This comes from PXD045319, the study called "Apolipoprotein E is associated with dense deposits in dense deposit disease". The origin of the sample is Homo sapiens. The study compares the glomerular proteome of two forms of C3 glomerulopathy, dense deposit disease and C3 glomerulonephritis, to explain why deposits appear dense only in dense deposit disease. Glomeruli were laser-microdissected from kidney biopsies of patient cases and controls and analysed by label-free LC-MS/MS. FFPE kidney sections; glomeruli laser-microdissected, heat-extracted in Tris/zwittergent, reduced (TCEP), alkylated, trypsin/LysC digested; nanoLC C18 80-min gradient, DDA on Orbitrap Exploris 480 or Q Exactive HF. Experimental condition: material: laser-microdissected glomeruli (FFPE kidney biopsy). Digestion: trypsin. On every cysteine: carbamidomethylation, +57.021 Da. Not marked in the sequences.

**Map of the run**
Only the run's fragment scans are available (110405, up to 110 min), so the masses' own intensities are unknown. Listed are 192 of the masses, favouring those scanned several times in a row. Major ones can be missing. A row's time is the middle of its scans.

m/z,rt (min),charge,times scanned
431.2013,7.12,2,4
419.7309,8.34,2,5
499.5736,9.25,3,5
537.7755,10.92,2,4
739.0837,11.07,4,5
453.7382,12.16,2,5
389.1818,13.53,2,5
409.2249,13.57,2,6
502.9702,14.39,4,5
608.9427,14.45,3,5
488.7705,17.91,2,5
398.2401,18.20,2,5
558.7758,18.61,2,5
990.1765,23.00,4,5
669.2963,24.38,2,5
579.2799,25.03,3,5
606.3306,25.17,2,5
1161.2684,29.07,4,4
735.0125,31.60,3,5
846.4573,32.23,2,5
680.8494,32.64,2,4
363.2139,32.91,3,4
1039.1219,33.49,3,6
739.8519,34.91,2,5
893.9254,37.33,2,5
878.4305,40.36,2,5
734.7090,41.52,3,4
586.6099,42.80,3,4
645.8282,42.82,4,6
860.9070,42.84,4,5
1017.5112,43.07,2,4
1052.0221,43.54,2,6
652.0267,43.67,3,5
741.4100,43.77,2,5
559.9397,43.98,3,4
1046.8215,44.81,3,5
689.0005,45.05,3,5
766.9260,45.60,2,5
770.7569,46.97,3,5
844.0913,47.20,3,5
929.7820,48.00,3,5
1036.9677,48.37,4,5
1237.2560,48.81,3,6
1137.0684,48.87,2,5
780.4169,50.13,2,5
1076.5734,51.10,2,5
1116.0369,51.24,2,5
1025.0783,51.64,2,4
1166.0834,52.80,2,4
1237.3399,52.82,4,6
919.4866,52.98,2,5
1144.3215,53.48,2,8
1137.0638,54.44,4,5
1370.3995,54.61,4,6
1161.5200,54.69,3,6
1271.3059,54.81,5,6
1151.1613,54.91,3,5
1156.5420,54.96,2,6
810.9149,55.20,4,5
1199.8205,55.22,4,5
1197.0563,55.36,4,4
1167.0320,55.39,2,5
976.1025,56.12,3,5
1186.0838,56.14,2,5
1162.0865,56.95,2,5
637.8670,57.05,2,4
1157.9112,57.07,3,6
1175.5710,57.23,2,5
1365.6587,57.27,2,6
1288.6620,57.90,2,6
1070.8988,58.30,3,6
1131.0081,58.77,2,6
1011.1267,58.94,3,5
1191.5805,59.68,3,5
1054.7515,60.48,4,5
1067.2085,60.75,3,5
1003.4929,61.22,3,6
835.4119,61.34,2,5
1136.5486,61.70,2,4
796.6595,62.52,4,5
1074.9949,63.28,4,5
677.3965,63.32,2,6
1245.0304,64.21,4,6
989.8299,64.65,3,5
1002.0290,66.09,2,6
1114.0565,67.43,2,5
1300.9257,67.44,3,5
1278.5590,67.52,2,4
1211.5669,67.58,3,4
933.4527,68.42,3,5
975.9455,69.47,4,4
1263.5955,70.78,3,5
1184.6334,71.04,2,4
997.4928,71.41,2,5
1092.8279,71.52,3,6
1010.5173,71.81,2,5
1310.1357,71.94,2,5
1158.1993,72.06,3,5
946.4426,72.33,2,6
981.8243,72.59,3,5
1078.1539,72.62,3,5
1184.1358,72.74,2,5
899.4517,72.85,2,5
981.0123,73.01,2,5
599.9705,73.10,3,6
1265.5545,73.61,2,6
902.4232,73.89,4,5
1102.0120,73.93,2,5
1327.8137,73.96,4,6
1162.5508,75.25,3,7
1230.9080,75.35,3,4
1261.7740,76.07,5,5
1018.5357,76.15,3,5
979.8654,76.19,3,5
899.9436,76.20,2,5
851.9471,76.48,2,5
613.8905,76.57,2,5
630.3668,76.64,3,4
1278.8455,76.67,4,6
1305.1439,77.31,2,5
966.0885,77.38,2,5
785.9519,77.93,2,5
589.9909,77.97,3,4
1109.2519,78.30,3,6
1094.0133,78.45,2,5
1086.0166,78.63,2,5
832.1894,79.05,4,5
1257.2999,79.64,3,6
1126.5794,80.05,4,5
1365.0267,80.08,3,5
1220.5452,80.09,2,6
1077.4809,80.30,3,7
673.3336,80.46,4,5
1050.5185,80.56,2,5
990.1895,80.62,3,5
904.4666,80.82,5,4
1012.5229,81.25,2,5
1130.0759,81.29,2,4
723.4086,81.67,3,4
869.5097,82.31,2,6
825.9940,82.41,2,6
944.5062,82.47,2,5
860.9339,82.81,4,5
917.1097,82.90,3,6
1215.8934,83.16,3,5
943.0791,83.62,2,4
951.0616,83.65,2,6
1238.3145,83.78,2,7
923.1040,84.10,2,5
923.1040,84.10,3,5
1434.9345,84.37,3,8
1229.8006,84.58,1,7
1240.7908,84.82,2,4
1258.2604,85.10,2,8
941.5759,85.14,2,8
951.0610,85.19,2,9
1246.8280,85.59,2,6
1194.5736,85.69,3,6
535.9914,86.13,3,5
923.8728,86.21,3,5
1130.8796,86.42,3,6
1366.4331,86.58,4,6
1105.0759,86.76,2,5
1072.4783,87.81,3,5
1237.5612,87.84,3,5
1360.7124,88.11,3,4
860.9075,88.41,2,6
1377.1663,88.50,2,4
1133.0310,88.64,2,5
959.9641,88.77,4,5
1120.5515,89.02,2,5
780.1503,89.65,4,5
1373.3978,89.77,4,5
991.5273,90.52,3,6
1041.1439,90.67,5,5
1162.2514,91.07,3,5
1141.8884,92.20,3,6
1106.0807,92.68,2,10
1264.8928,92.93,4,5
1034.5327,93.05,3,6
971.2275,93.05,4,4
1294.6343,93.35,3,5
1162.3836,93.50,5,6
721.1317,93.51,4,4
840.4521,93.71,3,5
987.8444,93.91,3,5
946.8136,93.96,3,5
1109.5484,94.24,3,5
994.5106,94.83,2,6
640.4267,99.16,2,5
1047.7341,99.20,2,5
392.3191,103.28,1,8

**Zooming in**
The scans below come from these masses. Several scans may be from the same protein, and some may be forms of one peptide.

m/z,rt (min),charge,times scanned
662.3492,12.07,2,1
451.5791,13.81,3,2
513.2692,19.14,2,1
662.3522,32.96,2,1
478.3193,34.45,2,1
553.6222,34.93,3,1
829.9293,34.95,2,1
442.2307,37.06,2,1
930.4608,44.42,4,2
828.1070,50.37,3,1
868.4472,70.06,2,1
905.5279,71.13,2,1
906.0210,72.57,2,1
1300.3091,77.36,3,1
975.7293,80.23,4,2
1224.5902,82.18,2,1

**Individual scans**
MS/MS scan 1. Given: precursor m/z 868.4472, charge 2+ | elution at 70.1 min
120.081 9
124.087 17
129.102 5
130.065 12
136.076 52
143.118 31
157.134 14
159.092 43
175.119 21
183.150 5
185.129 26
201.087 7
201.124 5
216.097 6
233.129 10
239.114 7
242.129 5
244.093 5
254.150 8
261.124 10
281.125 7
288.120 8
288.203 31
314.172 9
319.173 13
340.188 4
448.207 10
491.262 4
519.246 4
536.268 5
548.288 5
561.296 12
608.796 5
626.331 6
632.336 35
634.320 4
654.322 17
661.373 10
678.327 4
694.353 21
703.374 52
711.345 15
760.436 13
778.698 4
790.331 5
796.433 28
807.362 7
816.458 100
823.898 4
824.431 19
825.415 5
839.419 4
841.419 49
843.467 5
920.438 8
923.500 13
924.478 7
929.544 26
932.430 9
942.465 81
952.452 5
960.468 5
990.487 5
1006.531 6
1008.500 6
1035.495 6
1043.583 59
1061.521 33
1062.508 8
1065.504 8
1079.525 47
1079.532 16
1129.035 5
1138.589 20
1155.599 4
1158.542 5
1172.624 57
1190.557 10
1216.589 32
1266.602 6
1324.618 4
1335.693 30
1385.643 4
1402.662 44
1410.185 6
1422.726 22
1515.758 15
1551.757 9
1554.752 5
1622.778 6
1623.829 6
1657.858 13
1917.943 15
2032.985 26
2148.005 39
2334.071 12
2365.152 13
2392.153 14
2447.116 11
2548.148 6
Candidate peptides:
- IAESYQ(deam)NILAAIEGSR (prob. 98%)
Peak labels: 816.458 y8+ | 1043.583 y10+ | 1172.624 y11+ | 136.076 immonium Y | 703.374 y7+ | 632.336 y6+ | 1335.693 y12+ | 929.544 y9+ | 185.129 b2+ | 1422.726 y13+ | 175.119 y1+ | 157.134 a2+ | 319.173 y3+ | 561.296 y5+ | 314.172 b3+ | 1551.757 y14+ | 920.438 b8+ | 288.120 internal AES | 807.362 b7+ | 790.331 b7-NH3+ | 1155.599 y11-NH3+

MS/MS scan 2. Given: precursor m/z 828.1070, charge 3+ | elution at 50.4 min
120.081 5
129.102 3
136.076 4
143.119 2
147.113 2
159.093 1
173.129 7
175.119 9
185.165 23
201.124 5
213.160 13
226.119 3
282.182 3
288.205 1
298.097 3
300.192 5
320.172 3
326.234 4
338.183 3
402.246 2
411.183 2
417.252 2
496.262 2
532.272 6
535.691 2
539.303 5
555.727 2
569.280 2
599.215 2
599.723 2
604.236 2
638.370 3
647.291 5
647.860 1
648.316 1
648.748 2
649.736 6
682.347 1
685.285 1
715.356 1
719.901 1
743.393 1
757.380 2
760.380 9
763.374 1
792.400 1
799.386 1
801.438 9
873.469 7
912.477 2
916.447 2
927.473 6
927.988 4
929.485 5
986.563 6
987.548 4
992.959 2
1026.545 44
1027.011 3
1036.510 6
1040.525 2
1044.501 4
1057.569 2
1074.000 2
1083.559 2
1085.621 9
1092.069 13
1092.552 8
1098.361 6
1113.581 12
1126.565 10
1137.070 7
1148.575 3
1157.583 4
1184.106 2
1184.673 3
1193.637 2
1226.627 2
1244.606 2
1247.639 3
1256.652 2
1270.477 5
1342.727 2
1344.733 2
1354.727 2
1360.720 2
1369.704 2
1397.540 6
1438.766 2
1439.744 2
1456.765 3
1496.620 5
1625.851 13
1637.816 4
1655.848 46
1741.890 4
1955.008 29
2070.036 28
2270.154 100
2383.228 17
Candidate peptides:
- VLSLDTLDRDQLSPQYVHNLR (prob. 99%)
Peak labels: 2270.154 y19+ | 1026.545 y8+ | 1955.008 y16+ | 2070.036 y17+ | 185.165 a2+ | 2383.228 y20+ | 1092.069 y18++ | 1625.851 y13+ | 213.160 b2+ | 1113.581 y9+ | 1126.565 y19-H2O++ | 801.438 y6+ | 175.119 y1+ | 173.129 internal LS-CO | 539.303 y4+ | 300.192 b3+ | 201.124 internal LS | 136.076 immonium Y | 226.119 internal PQ | 638.370 y5+ | 282.182 b3-H2O+ | 1027.011 y17-NH3++ | 1456.765 b13+ | 1083.559 y18-NH3++ | 912.477 y7-NH3+ | 1354.727 y11+ | 1439.744 b13-NH3+ | 1438.766 b13-H2O+ | 402.246 y3+ | 1256.652 b11+ | 288.205 y2+

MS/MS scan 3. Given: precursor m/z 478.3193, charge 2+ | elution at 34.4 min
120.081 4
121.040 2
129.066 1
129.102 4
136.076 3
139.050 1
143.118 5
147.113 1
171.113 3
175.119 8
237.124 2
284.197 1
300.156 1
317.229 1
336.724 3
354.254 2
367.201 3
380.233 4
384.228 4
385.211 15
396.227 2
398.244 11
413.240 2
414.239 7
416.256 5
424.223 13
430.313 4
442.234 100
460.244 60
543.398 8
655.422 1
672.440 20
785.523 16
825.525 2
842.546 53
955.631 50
Candidate peptides:
- IGIEIIK(me)R (prob. 90%)
Peak labels: 842.546 y7+ | 955.631 p+ | 672.440 y5+ | 785.523 y6+ | 543.398 y4+ | 175.119 y1+ | 143.118 a2+ | 430.313 y3+ | 171.113 b2+ | 336.724 y5++ | 413.240 b4+ | 825.525 y7-NH3+ | 300.156 internal GIE | 284.197 b3+ | 317.229 y2+

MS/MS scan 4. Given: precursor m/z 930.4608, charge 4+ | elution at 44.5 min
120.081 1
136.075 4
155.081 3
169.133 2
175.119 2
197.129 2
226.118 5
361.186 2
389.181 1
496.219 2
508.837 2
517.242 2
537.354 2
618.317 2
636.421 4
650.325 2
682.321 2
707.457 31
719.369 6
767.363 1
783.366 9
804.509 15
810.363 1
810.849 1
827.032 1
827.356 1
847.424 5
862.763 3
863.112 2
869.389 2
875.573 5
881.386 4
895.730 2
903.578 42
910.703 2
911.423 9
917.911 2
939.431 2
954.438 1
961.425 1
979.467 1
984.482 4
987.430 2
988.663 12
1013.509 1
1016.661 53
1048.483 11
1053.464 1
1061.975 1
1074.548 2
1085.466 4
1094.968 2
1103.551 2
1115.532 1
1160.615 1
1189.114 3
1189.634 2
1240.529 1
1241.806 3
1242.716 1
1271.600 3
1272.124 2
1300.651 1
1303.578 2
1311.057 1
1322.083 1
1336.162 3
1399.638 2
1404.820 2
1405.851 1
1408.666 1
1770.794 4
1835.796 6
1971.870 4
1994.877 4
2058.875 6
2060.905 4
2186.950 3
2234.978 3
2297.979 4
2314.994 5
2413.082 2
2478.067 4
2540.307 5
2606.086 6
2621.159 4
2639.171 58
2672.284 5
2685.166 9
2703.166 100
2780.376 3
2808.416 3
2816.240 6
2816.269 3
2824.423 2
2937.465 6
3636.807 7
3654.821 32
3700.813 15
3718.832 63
Candidate peptides:
- RPGIIVAPVLPGAYQQSHSQGYGYMHQTSVSSM(ox)R (prob. 99%)
Peak labels: 2703.166 y24+ | 3718.832 p+ | 2639.171 y24-CH4SO+ | 1016.661 b10+ | 903.578 b9+ | 707.457 b7+ | 804.509 b8+ | 988.663 a10+ | 1048.483 y9+ | 911.423 y8+ | 2685.166 y24-H2O+ | 783.366 y7+ | 2058.875 y18+ | 719.369 y7-CH4SO+ | 2816.240 y25+ | 2606.086 y23+ | 2314.994 y20+ | 2540.307 b24+ | 847.424 b24+++ | 226.118 internal PGA | 2297.979 y20-NH3+ | 136.075 immonium Y | 984.482 y9-CH4SO+ | 1085.466 y19-NH3++ | 1994.877 y18-CH4SO+ | 1770.794 y16-CH4SO+ | 2478.067 y21+ | 636.421 b6+ | 1971.870 y17+ | 2186.950 y19+ | 1189.114 b23++ | 2808.416 b26+ | 1336.162 b25++ | 155.081 internal PG | 508.837 b10++ | 682.321 y6+ | 496.219 y4+ | 175.119 y1+ | 1303.578 y23++ | 869.389 y23+++ | 618.317 y6-CH4SO+ | 517.242 internal PGAYQ | 169.133 internal PV-CO | 537.354 b5+ | 1404.820 b14+ | 939.431 y25+++ | 197.129 internal PV | 917.911 y16++ | 1399.638 y25-H2O++ | 1115.532 y10-CH4SO+ | 389.181 internal PGAY | 1160.615 b22++ | 810.363 y14++

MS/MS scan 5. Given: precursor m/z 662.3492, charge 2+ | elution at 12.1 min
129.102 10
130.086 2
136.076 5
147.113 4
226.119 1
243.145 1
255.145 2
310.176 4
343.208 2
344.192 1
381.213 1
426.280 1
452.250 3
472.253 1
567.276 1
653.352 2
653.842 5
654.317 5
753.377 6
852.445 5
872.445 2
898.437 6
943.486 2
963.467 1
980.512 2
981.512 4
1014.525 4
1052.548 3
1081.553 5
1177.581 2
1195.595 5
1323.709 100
Candidate peptides:
- KNTQVVSDAAYK (prob. 99%)
Peak labels: 129.102 y1-H2O+ | 753.377 y7+ | 1081.553 y10+ | 1195.595 y11+ | 852.445 y8+ | 136.076 immonium Y | 653.842 p-NH3++ | 310.176 y2+ | 1014.525 b10+ | 147.113 y1+ | 452.250 y4+ | 872.445 b8+ | 980.512 y9+ | 1177.581 b11+ | 130.086 y1-NH3+ | 943.486 b9+ | 243.145 b2+ | 226.119 b2-NH3+ | 567.276 y5+ | 381.213 y3+ | 472.253 b4+ | 344.192 b3+

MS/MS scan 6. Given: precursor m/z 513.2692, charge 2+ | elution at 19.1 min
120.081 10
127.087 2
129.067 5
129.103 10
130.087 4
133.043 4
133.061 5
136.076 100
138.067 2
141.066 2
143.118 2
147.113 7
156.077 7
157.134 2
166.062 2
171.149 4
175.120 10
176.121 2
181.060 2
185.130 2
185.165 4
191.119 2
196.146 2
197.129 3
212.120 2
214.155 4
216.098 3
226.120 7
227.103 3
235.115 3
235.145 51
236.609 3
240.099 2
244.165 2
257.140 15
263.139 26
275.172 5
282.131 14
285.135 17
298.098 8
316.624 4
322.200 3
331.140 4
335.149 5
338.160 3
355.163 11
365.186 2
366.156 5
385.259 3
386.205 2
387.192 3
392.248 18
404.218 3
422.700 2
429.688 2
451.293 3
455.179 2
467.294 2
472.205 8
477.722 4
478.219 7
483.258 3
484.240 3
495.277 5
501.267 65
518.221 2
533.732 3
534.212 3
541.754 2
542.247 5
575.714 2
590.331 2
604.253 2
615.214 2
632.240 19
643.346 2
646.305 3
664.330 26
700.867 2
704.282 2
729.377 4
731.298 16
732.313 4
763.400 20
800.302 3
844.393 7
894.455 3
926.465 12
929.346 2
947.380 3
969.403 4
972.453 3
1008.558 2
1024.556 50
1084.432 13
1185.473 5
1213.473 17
Candidate peptides:
- VYVYPQ(deam)QK (prob. 90%)
- VYVYPQQ(deam)K (prob. 10%)
Localization is not certain.
Peak labels, taking the likeliest candidate: 136.076 immonium Y | 501.267 y4+ | 235.145 a2+ | 664.330 y5+ | 263.139 b2+ | 763.400 y6+ | 926.465 y7+ | 355.163 internal PQ(deam)Q | 129.103 y1-H2O+ | 147.113 y1+ | 275.172 y2+ | 130.087 y1-NH3+ | 483.258 y4-H2O+ | 227.103 internal PQ(deam) | 387.192 y3-NH3+ | 404.218 y3+ | 484.240 y4-NH3+ | 386.205 y3-H2O+

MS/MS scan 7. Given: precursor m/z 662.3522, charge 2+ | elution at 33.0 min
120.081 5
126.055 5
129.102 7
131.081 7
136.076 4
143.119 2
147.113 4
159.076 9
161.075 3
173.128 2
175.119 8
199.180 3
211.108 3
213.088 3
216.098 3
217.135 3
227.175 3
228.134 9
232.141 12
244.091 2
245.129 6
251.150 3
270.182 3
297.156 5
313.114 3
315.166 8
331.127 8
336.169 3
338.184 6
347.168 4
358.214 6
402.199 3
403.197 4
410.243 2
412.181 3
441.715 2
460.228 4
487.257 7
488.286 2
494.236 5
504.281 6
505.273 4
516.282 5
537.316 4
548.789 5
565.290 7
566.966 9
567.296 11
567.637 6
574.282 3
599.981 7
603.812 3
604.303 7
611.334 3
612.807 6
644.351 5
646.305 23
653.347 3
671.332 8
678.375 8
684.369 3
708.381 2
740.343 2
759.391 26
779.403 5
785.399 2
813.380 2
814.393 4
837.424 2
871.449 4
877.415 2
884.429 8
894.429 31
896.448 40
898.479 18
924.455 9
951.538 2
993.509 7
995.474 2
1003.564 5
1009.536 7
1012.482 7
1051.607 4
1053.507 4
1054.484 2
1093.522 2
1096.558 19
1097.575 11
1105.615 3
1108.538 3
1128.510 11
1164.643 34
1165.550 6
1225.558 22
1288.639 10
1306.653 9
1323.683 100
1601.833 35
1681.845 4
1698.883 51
Candidate peptides:
- VQSLHLWNNGR (prob. 99%)
Peak labels: 1323.683 p+ | 896.448 y7+ | 759.391 y6+ | 646.305 y5+ | 1096.558 y9+ | 232.141 y2+ | 228.134 b2+ | 175.119 y1+ | 315.166 b3+ | 604.303 y10-NH3++ | 1009.536 y8+ | 612.807 y10++ | 338.184 internal SLH | 297.156 b3-H2O+ | 548.789 y9++ | 460.228 y4+ | 505.273 y8++ | 603.812 y10-H2O++ | 653.347 p-H2O++ | 211.108 b2-NH3+ | 410.243 b4-H2O+

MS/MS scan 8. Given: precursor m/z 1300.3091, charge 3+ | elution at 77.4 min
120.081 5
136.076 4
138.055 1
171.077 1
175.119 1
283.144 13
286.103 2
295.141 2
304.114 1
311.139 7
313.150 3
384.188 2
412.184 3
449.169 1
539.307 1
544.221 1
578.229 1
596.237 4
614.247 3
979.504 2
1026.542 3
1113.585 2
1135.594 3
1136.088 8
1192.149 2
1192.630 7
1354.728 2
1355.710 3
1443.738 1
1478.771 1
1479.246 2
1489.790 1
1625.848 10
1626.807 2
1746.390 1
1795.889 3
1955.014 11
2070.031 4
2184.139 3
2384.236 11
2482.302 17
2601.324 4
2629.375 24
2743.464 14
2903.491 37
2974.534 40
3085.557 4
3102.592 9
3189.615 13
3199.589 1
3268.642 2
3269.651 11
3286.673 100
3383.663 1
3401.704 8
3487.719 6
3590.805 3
Compared with scan 2, this peptide measures about 1416.61 Da heavier. The peaks in common include scan 2's y1+, y4+, y8+, y9+, y11+, y13+, y16+ and y17+.
Candidate peptides:
- FYTSDPSQACLFVLSLDTLDRDQLSPQYVHNLR (prob. 90%)
Peak labels: 2629.375 y22+ | 2482.302 y21+ | 283.144 a2+ | 1955.014 y16+ | 1625.848 y13+ | 1136.088 y19++ isotope | 311.139 b2+ | 3487.719 y30+ | 120.081 immonium F | 596.237 b5-H2O+ | 2070.031 y17+ | 136.076 immonium Y | 1026.542 y8+ | 1135.594 y19++ | 614.247 b5+ | 412.184 b3+ | 313.150 internal PSQ | 3268.642 y28-NH3+ | 1113.585 y9+ | 286.103 internal TSD-H2O | 384.188 a3+ | 1354.728 y11+ | 295.141 internal PSQ-H2O | 1478.771 y25-NH3++ | 175.119 y1+ | 3383.663 y29-NH3+ | 544.221 internal PSQAC | 304.114 internal TSD | 539.307 y4+

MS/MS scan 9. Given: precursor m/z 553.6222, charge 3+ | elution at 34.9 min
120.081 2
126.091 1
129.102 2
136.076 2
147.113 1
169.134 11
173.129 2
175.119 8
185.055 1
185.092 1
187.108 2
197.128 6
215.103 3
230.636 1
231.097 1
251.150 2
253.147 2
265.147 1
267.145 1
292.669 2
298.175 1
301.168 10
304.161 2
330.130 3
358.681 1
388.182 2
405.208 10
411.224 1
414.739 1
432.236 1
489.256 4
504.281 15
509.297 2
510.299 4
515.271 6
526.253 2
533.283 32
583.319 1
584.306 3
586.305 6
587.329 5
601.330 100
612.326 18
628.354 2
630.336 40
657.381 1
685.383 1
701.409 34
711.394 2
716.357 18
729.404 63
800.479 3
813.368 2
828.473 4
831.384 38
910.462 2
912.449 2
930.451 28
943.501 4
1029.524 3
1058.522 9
Candidate peptides:
- GR(me)GFTPVVDDPVTER (prob. 85%)
- none of these (prob. 15%)
Peak labels: 601.330 y5+ | 729.404 b7+ | 630.336 b6+ | 831.384 y7+ | 701.409 a7+ | 533.283 b5+ | 930.451 y8+ | 716.357 y6+ | 612.326 b6-H2O+ | 504.281 y4+ | 169.134 internal PV-CO | 301.168 y5++ | 405.208 y3+ | 1058.522 b10+ | 175.119 y1+ | 515.271 y9++ | 197.128 internal PV | 828.473 b8+ | 943.501 b9+ | 800.479 a8+ | 584.306 y5-NH3+ | 1029.524 y9+ | 330.130 internal VDD | 215.103 internal VD | 912.449 y8-H2O+ | 526.253 internal PVVDD | 813.368 y7-H2O+ | 120.081 immonium F | 711.394 b7-H2O+ | 304.161 y2+ | 187.108 internal VD-CO | 388.182 y3-NH3+ | 583.319 y5-H2O+ | 432.236 b4+ | 411.224 internal PVVD | 414.739 b8++ | 267.145 b5++ | 298.175 internal TPV | 358.681 y6++ | 231.097 internal TE

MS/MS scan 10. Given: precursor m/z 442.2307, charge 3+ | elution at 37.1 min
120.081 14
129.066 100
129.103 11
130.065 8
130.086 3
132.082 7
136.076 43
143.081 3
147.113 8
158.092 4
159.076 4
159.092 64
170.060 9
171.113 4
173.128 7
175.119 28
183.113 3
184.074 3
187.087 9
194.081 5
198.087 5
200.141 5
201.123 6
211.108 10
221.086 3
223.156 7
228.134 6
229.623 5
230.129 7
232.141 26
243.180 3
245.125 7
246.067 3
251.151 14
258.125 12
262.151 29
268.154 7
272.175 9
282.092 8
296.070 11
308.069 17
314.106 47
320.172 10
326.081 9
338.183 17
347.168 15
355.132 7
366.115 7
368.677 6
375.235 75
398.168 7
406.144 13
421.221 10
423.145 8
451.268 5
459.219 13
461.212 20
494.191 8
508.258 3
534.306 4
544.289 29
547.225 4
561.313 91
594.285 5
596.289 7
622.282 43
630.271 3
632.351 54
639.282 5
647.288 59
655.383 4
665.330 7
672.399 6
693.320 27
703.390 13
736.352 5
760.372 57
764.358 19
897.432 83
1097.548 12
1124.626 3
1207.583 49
Compared with scan 7, this peptide measures about 0.98 Da heavier. Shared peaks include scan 7's b2+, y1+ and y2+. Moved by the same mass: that scan's y4+ to 461.212, y5+ to 647.288, y6+ to 760.372, y7+ to 897.432, y9+ to 1097.548.
Candidate peptides:
- VQSLHLWNN(deam)GR (prob. 99%)
Peak labels: 897.432 y7+ | 159.092 immonium W | 647.288 y5+ | 760.372 y6+ | 175.119 y1+ | 232.141 y2+ | 461.212 y4+ | 338.183 internal SLH | 347.168 y3+ | 1097.548 y9+ | 211.108 b2-NH3+ | 320.172 internal SLH-H2O | 228.134 b2+ | 451.268 internal SLHL | 200.141 a2+ | 158.092 y1-NH3+
Another precursor seems to contribute: KADGSYAAWLSR, 3+, precursor 442.23. Ions: 262.151 y2+ | 375.235 y3+ | 459.219 b5+ | 561.313 y4+ | 622.282 b6+ | 632.351 y5+ | 693.320 b7+ | 703.390 y6+ | 764.358 b8+

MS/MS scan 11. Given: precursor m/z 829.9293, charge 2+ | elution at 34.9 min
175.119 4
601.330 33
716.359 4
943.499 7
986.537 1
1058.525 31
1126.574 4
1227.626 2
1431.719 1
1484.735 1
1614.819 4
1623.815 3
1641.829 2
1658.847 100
Candidate peptides:
- GR(me)GFTPVVDDPVTER (prob. 40%)
- none of these (prob. 60%)
Peak labels: 1658.847 p+ | 601.330 y5+ | 1058.525 b10+ | 943.499 b9+ | 1126.574 y10+ | 716.359 y6+ | 175.119 y1+ | 1227.626 y11+ | 1484.735 b14+ | 1431.719 y13+

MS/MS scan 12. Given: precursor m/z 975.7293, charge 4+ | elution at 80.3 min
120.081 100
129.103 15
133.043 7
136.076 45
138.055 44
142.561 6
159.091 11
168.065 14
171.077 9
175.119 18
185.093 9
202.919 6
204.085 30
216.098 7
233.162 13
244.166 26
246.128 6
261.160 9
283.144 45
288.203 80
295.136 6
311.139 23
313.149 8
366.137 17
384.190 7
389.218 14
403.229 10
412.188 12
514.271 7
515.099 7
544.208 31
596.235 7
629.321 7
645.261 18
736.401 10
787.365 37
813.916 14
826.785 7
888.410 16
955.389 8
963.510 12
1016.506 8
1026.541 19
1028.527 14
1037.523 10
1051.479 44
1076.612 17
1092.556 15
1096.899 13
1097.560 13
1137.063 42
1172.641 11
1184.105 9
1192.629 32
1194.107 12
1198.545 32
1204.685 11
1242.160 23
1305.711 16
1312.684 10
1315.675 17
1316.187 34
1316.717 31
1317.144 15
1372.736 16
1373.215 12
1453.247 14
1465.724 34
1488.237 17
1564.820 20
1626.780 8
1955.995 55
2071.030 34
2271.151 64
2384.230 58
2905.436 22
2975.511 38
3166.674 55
Relative to scan 8, this peptide measures about 0.98 Da heavier. Shared peaks include that scan's b2+, b3+ and y1+. Shifted by that mass: scan 8's y16+ to 1955.995, y17+ to 2071.030.
Candidate peptides:
- FYTSDPSQACLFVLSLDTLDRDQLSPQYVHN(deam)LR (prob. 85%)
- none of these (prob. 15%)
Peak labels: 120.081 immonium F | 288.203 y2+ | 2271.151 y19+ | 2384.230 y20+ | 1955.995 y16+ | 136.076 immonium Y | 283.144 a2+ | 1316.187 y22++ isotope | 2071.030 y17+ | 1192.629 y20++ | 1242.160 y21++ | 311.139 b2+ | 175.119 y1+ | 1315.675 y22++ | 1092.556 y18++ | 813.916 y13++ | 412.188 b3+ | 403.229 y3+ | 261.160 internal LF | 185.093 internal PS | 1184.105 y20-NH3++ | 313.149 internal PSQ | 514.271 y8++ | 596.235 b5-H2O+ | 216.098 internal SQ | 133.043 immonium C(cam) | 384.190 a3+

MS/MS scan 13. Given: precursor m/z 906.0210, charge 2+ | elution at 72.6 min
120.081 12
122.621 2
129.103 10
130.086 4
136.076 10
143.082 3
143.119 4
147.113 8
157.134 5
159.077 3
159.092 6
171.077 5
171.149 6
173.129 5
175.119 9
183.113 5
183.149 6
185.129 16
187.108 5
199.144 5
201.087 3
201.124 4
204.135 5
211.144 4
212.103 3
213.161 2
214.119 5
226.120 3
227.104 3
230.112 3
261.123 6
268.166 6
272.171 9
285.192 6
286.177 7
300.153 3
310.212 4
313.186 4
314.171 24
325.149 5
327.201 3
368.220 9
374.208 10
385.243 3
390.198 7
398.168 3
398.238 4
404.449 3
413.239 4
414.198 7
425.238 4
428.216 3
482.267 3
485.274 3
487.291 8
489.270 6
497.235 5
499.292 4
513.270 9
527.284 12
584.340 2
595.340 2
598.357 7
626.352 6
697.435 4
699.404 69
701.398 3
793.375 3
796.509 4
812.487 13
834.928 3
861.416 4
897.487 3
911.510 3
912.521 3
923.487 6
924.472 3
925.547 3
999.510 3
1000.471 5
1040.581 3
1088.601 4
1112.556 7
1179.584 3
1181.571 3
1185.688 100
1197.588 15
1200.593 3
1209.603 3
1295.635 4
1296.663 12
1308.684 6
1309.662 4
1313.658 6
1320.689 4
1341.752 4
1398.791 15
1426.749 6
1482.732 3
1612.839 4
Candidate peptides:
- IAEVGGVPYLLPLVNQ(deam)K (prob. 75%)
- IAEVGGVPYLLPLVN(deam)QK (prob. 25%)
Localization is not certain.
Peak labels, taking the likeliest candidate: 1185.688 y10+ | 699.404 y6+ | 314.171 b3+ | 185.129 b2+ | 1398.791 y13+ | 812.487 y7+ | 527.284 b6+ | 136.076 immonium Y | 129.103 y1-H2O+ | 374.208 internal PYL | 147.113 y1+ | 487.291 internal PYLL | 286.177 a3+ | 598.357 a7+ | 390.198 y3+ | 261.123 internal PY | 626.352 b7+ | 489.270 y4+ | 183.149 internal LP-CO | 214.119 internal VN | 157.134 a2+ | 211.144 internal LP | 130.086 y1-NH3+ | 413.239 b4+ | 313.186 internal VGGV | 310.212 internal PLV | 385.243 a4+ | 201.087 internal AE | 327.201 internal LVN | 213.161 internal LV

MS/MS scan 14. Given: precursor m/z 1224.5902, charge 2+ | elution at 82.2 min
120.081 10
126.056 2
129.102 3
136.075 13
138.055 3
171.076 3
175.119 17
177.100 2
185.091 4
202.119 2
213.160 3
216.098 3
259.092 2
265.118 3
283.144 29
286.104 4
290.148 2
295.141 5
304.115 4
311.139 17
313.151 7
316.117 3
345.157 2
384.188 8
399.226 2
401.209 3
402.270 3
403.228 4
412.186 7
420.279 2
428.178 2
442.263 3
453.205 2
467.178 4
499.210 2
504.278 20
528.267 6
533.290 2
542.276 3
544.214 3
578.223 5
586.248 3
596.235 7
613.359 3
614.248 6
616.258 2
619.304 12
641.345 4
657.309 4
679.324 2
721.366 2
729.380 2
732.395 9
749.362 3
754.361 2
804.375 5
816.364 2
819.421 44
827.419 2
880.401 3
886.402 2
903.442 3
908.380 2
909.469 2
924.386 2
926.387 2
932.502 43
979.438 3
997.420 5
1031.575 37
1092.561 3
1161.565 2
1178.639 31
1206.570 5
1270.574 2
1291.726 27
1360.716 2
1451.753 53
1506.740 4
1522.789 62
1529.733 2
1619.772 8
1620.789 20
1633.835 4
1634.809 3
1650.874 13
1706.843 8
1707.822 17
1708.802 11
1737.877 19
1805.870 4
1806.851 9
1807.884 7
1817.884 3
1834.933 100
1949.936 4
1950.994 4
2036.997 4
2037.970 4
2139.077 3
Against scan 8, the neutral mass is about 1450.74 Da lighter. Recurring here: scan 8's b2+, b3+, b5+ and y1+. Shifted by that mass: scan 8's y16+ to 504.278 (y4+ here), y17+ to 619.304 (y5+ here), y21+ to 1031.575 (y9+ here), y22+ to 1178.639 (y10+ here), y30+ to 2036.997 (y18+ here).
Candidate peptides:
- FYTSDPSQACLFVLSLDTLDR (prob. 99%)
Peak labels: 1834.933 y16+ | 1522.789 y13+ | 1451.753 y12+ | 819.421 y7+ | 932.502 y8+ | 1031.575 y9+ | 1178.639 y10+ | 283.144 a2+ | 1291.726 y11+ | 504.278 y4+ | 1737.877 y15+ | 175.119 y1+ | 311.139 b2+ | 136.075 immonium Y | 619.304 y5+ | 120.081 immonium F | 732.395 y6+ | 384.188 a3+ | 596.235 b5-H2O+ | 313.151 internal PSQ | 412.186 b3+ | 614.248 b5+ | 997.420 b9+ | 295.141 internal PSQ-H2O | 2036.997 y18+ | 1633.835 y14-NH3+ | 185.091 internal PS | 286.104 internal TSD-H2O | 304.115 internal TSD | 467.178 internal YTSD | 403.228 y3+ | 265.118 internal YT | 213.160 internal VL | 544.214 internal PSQAC | 586.248 a5+ | 216.098 internal SQ | 909.469 y16-NH3++ | 926.387 b8+ | 428.178 internal DPSQ | 345.157 internal ACL | 908.380 b8-H2O+ | 290.148 y2+

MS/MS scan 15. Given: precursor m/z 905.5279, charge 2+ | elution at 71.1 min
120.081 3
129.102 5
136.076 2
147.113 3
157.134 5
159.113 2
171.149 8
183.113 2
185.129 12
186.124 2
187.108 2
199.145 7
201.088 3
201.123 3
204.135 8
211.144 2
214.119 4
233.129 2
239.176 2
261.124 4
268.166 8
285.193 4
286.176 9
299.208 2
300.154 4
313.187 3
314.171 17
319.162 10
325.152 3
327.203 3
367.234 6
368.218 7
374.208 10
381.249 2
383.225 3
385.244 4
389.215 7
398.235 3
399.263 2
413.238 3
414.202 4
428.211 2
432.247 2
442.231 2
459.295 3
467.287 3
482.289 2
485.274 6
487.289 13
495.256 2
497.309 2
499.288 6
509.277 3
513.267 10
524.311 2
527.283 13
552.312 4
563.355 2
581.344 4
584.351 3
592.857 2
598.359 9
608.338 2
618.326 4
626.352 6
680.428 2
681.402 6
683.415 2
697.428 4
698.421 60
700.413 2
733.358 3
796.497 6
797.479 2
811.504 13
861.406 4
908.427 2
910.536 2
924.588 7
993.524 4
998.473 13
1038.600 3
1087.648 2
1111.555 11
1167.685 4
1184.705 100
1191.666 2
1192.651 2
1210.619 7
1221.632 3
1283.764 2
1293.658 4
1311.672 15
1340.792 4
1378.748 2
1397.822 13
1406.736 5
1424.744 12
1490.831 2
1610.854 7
Candidate peptides:
- IAEVGGVPYLLPLVNQK (prob. 99%)
Peak labels: 1184.705 y10+ | 698.421 y6+ | 314.171 b3+ | 527.283 b6+ | 487.289 internal PYLL | 811.504 y7+ | 1397.822 y13+ | 185.129 b2+ | 374.208 internal PYL | 598.359 a7+ | 286.176 a3+ | 389.215 y3+ | 924.588 y8+ | 626.352 b7+ | 499.288 a6+ | 129.102 y1-H2O+ | 157.134 a2+ | 214.119 internal VN | 385.244 a4+ | 300.154 internal AEV | 1340.792 y12+ | 697.428 internal PYLLPL | 261.124 internal PY | 1167.685 y10-NH3+ | 552.312 internal PLVNQ | 201.088 internal AE | 327.203 internal LVN | 413.238 b4+ | 509.277 b6-H2O+ | 313.187 internal VGGV | 147.113 y1+ | 186.124 internal VN-CO | 1087.648 y9+ | 1283.764 y11+ | 608.338 b7-H2O+ | 136.076 immonium Y | 211.144 internal LP | 233.129 internal PY-CO | 592.857 y10++

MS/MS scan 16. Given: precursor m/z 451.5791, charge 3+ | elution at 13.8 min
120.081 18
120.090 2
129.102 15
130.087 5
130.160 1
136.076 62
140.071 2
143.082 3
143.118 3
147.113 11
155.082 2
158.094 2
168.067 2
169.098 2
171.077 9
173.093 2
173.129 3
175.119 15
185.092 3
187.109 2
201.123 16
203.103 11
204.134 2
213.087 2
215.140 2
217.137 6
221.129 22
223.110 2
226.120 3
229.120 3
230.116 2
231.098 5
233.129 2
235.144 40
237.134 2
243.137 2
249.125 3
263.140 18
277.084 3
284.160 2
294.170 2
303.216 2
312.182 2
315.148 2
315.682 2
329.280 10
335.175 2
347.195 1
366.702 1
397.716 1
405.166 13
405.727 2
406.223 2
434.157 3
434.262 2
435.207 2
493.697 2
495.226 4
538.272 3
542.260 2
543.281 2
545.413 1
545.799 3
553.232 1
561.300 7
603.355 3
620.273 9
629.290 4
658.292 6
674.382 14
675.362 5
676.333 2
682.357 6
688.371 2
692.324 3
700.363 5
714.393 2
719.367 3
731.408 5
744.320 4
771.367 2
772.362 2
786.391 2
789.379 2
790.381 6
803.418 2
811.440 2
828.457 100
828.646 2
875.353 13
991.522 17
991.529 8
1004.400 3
Relative to scan 6, this peptide measures about 327.19 Da heavier. Shared peaks include scan 6's b2+ and y1+. Shifted by that mass: scan 6's y3+ to 731.408 (y6+ here), y4+ to 828.457 (y7+ here), y5+ to 991.522 (y8+ here).
Candidate peptides:
- VYVYPQQKGE(me)K (prob. 65%)
- VYVYPQQK(me)GEK (prob. 20%)
Localization is not certain.
Peak labels, taking the likeliest candidate: 828.457 y7+ | 136.076 immonium Y | 235.144 a2+ | 263.140 b2+ | 991.522 y8+ | 129.102 y1-H2O+ | 147.113 y1+ | 682.357 internal PQQKGE(me) | 731.408 y6+ | 130.087 y1-NH3+ | 226.120 internal PQ | 603.355 y5+ | 545.799 y9++ | 406.223 y7-NH3++ | 405.727 y7-H2O++ | 811.440 y7-NH3+ | 347.195 y3+

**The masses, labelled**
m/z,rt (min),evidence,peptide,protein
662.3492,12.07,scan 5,KNTQVVSDAAYK,NEBL (or a close relative)
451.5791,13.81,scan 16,VYVYPQQKGE(me)K (site uncertain),EXT1
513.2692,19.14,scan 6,VYVYPQ(deam)QK (site uncertain),EXT1
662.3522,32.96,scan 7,VQSLHLWNNGR,EXT1
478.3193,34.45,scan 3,IGIEIIK(me)R,HSPD1
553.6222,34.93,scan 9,GR(me)GFTPVVDDPVTER,NEBL (or a close relative)
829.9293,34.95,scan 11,GR(me)GFTPVVDDPVTER (only a guess),"NEBL (or a close relative), if the peptide is right"
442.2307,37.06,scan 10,VQSLHLWNN(deam)GR,EXT1
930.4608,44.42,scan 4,RPGIIVAPVLPGAYQQSHSQGYGYMHQTSVSSM(ox)R,NEBL
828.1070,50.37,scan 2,VLSLDTLDRDQLSPQYVHNLR,EXT1
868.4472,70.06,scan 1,IAESYQ(deam)NILAAIEGSR,EXT1
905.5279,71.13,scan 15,IAEVGGVPYLLPLVNQK,C11orf54
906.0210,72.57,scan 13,IAEVGGVPYLLPLVNQ(deam)K (site uncertain),C11orf54
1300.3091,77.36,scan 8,FYTSDPSQACLFVLSLDTLDRDQLSPQYVHNLR,EXT1
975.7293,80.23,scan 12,FYTSDPSQACLFVLSLDTLDRDQLSPQYVHN(deam)LR,EXT1
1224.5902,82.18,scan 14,FYTSDPSQACLFVLSLDTLDR,EXT1

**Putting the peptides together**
- Scans 1, 2, 6, 7, 8, 10, 12, 14 and 16: 7 peptides of Exostosin-1 (EXT1, Q16394). These scans cover residues 116-175 and 178-188 of its 746 residues.
- Scans 4, 5 and 9: 3 peptides of Isoform 2 of Nebulette (NEBL, O76041-2). These scans cover residues 131-145, 148-159 and 171-204 of its 270 residues. 2 of the peptides could also come from a close relative. Scan 11 may belong here too.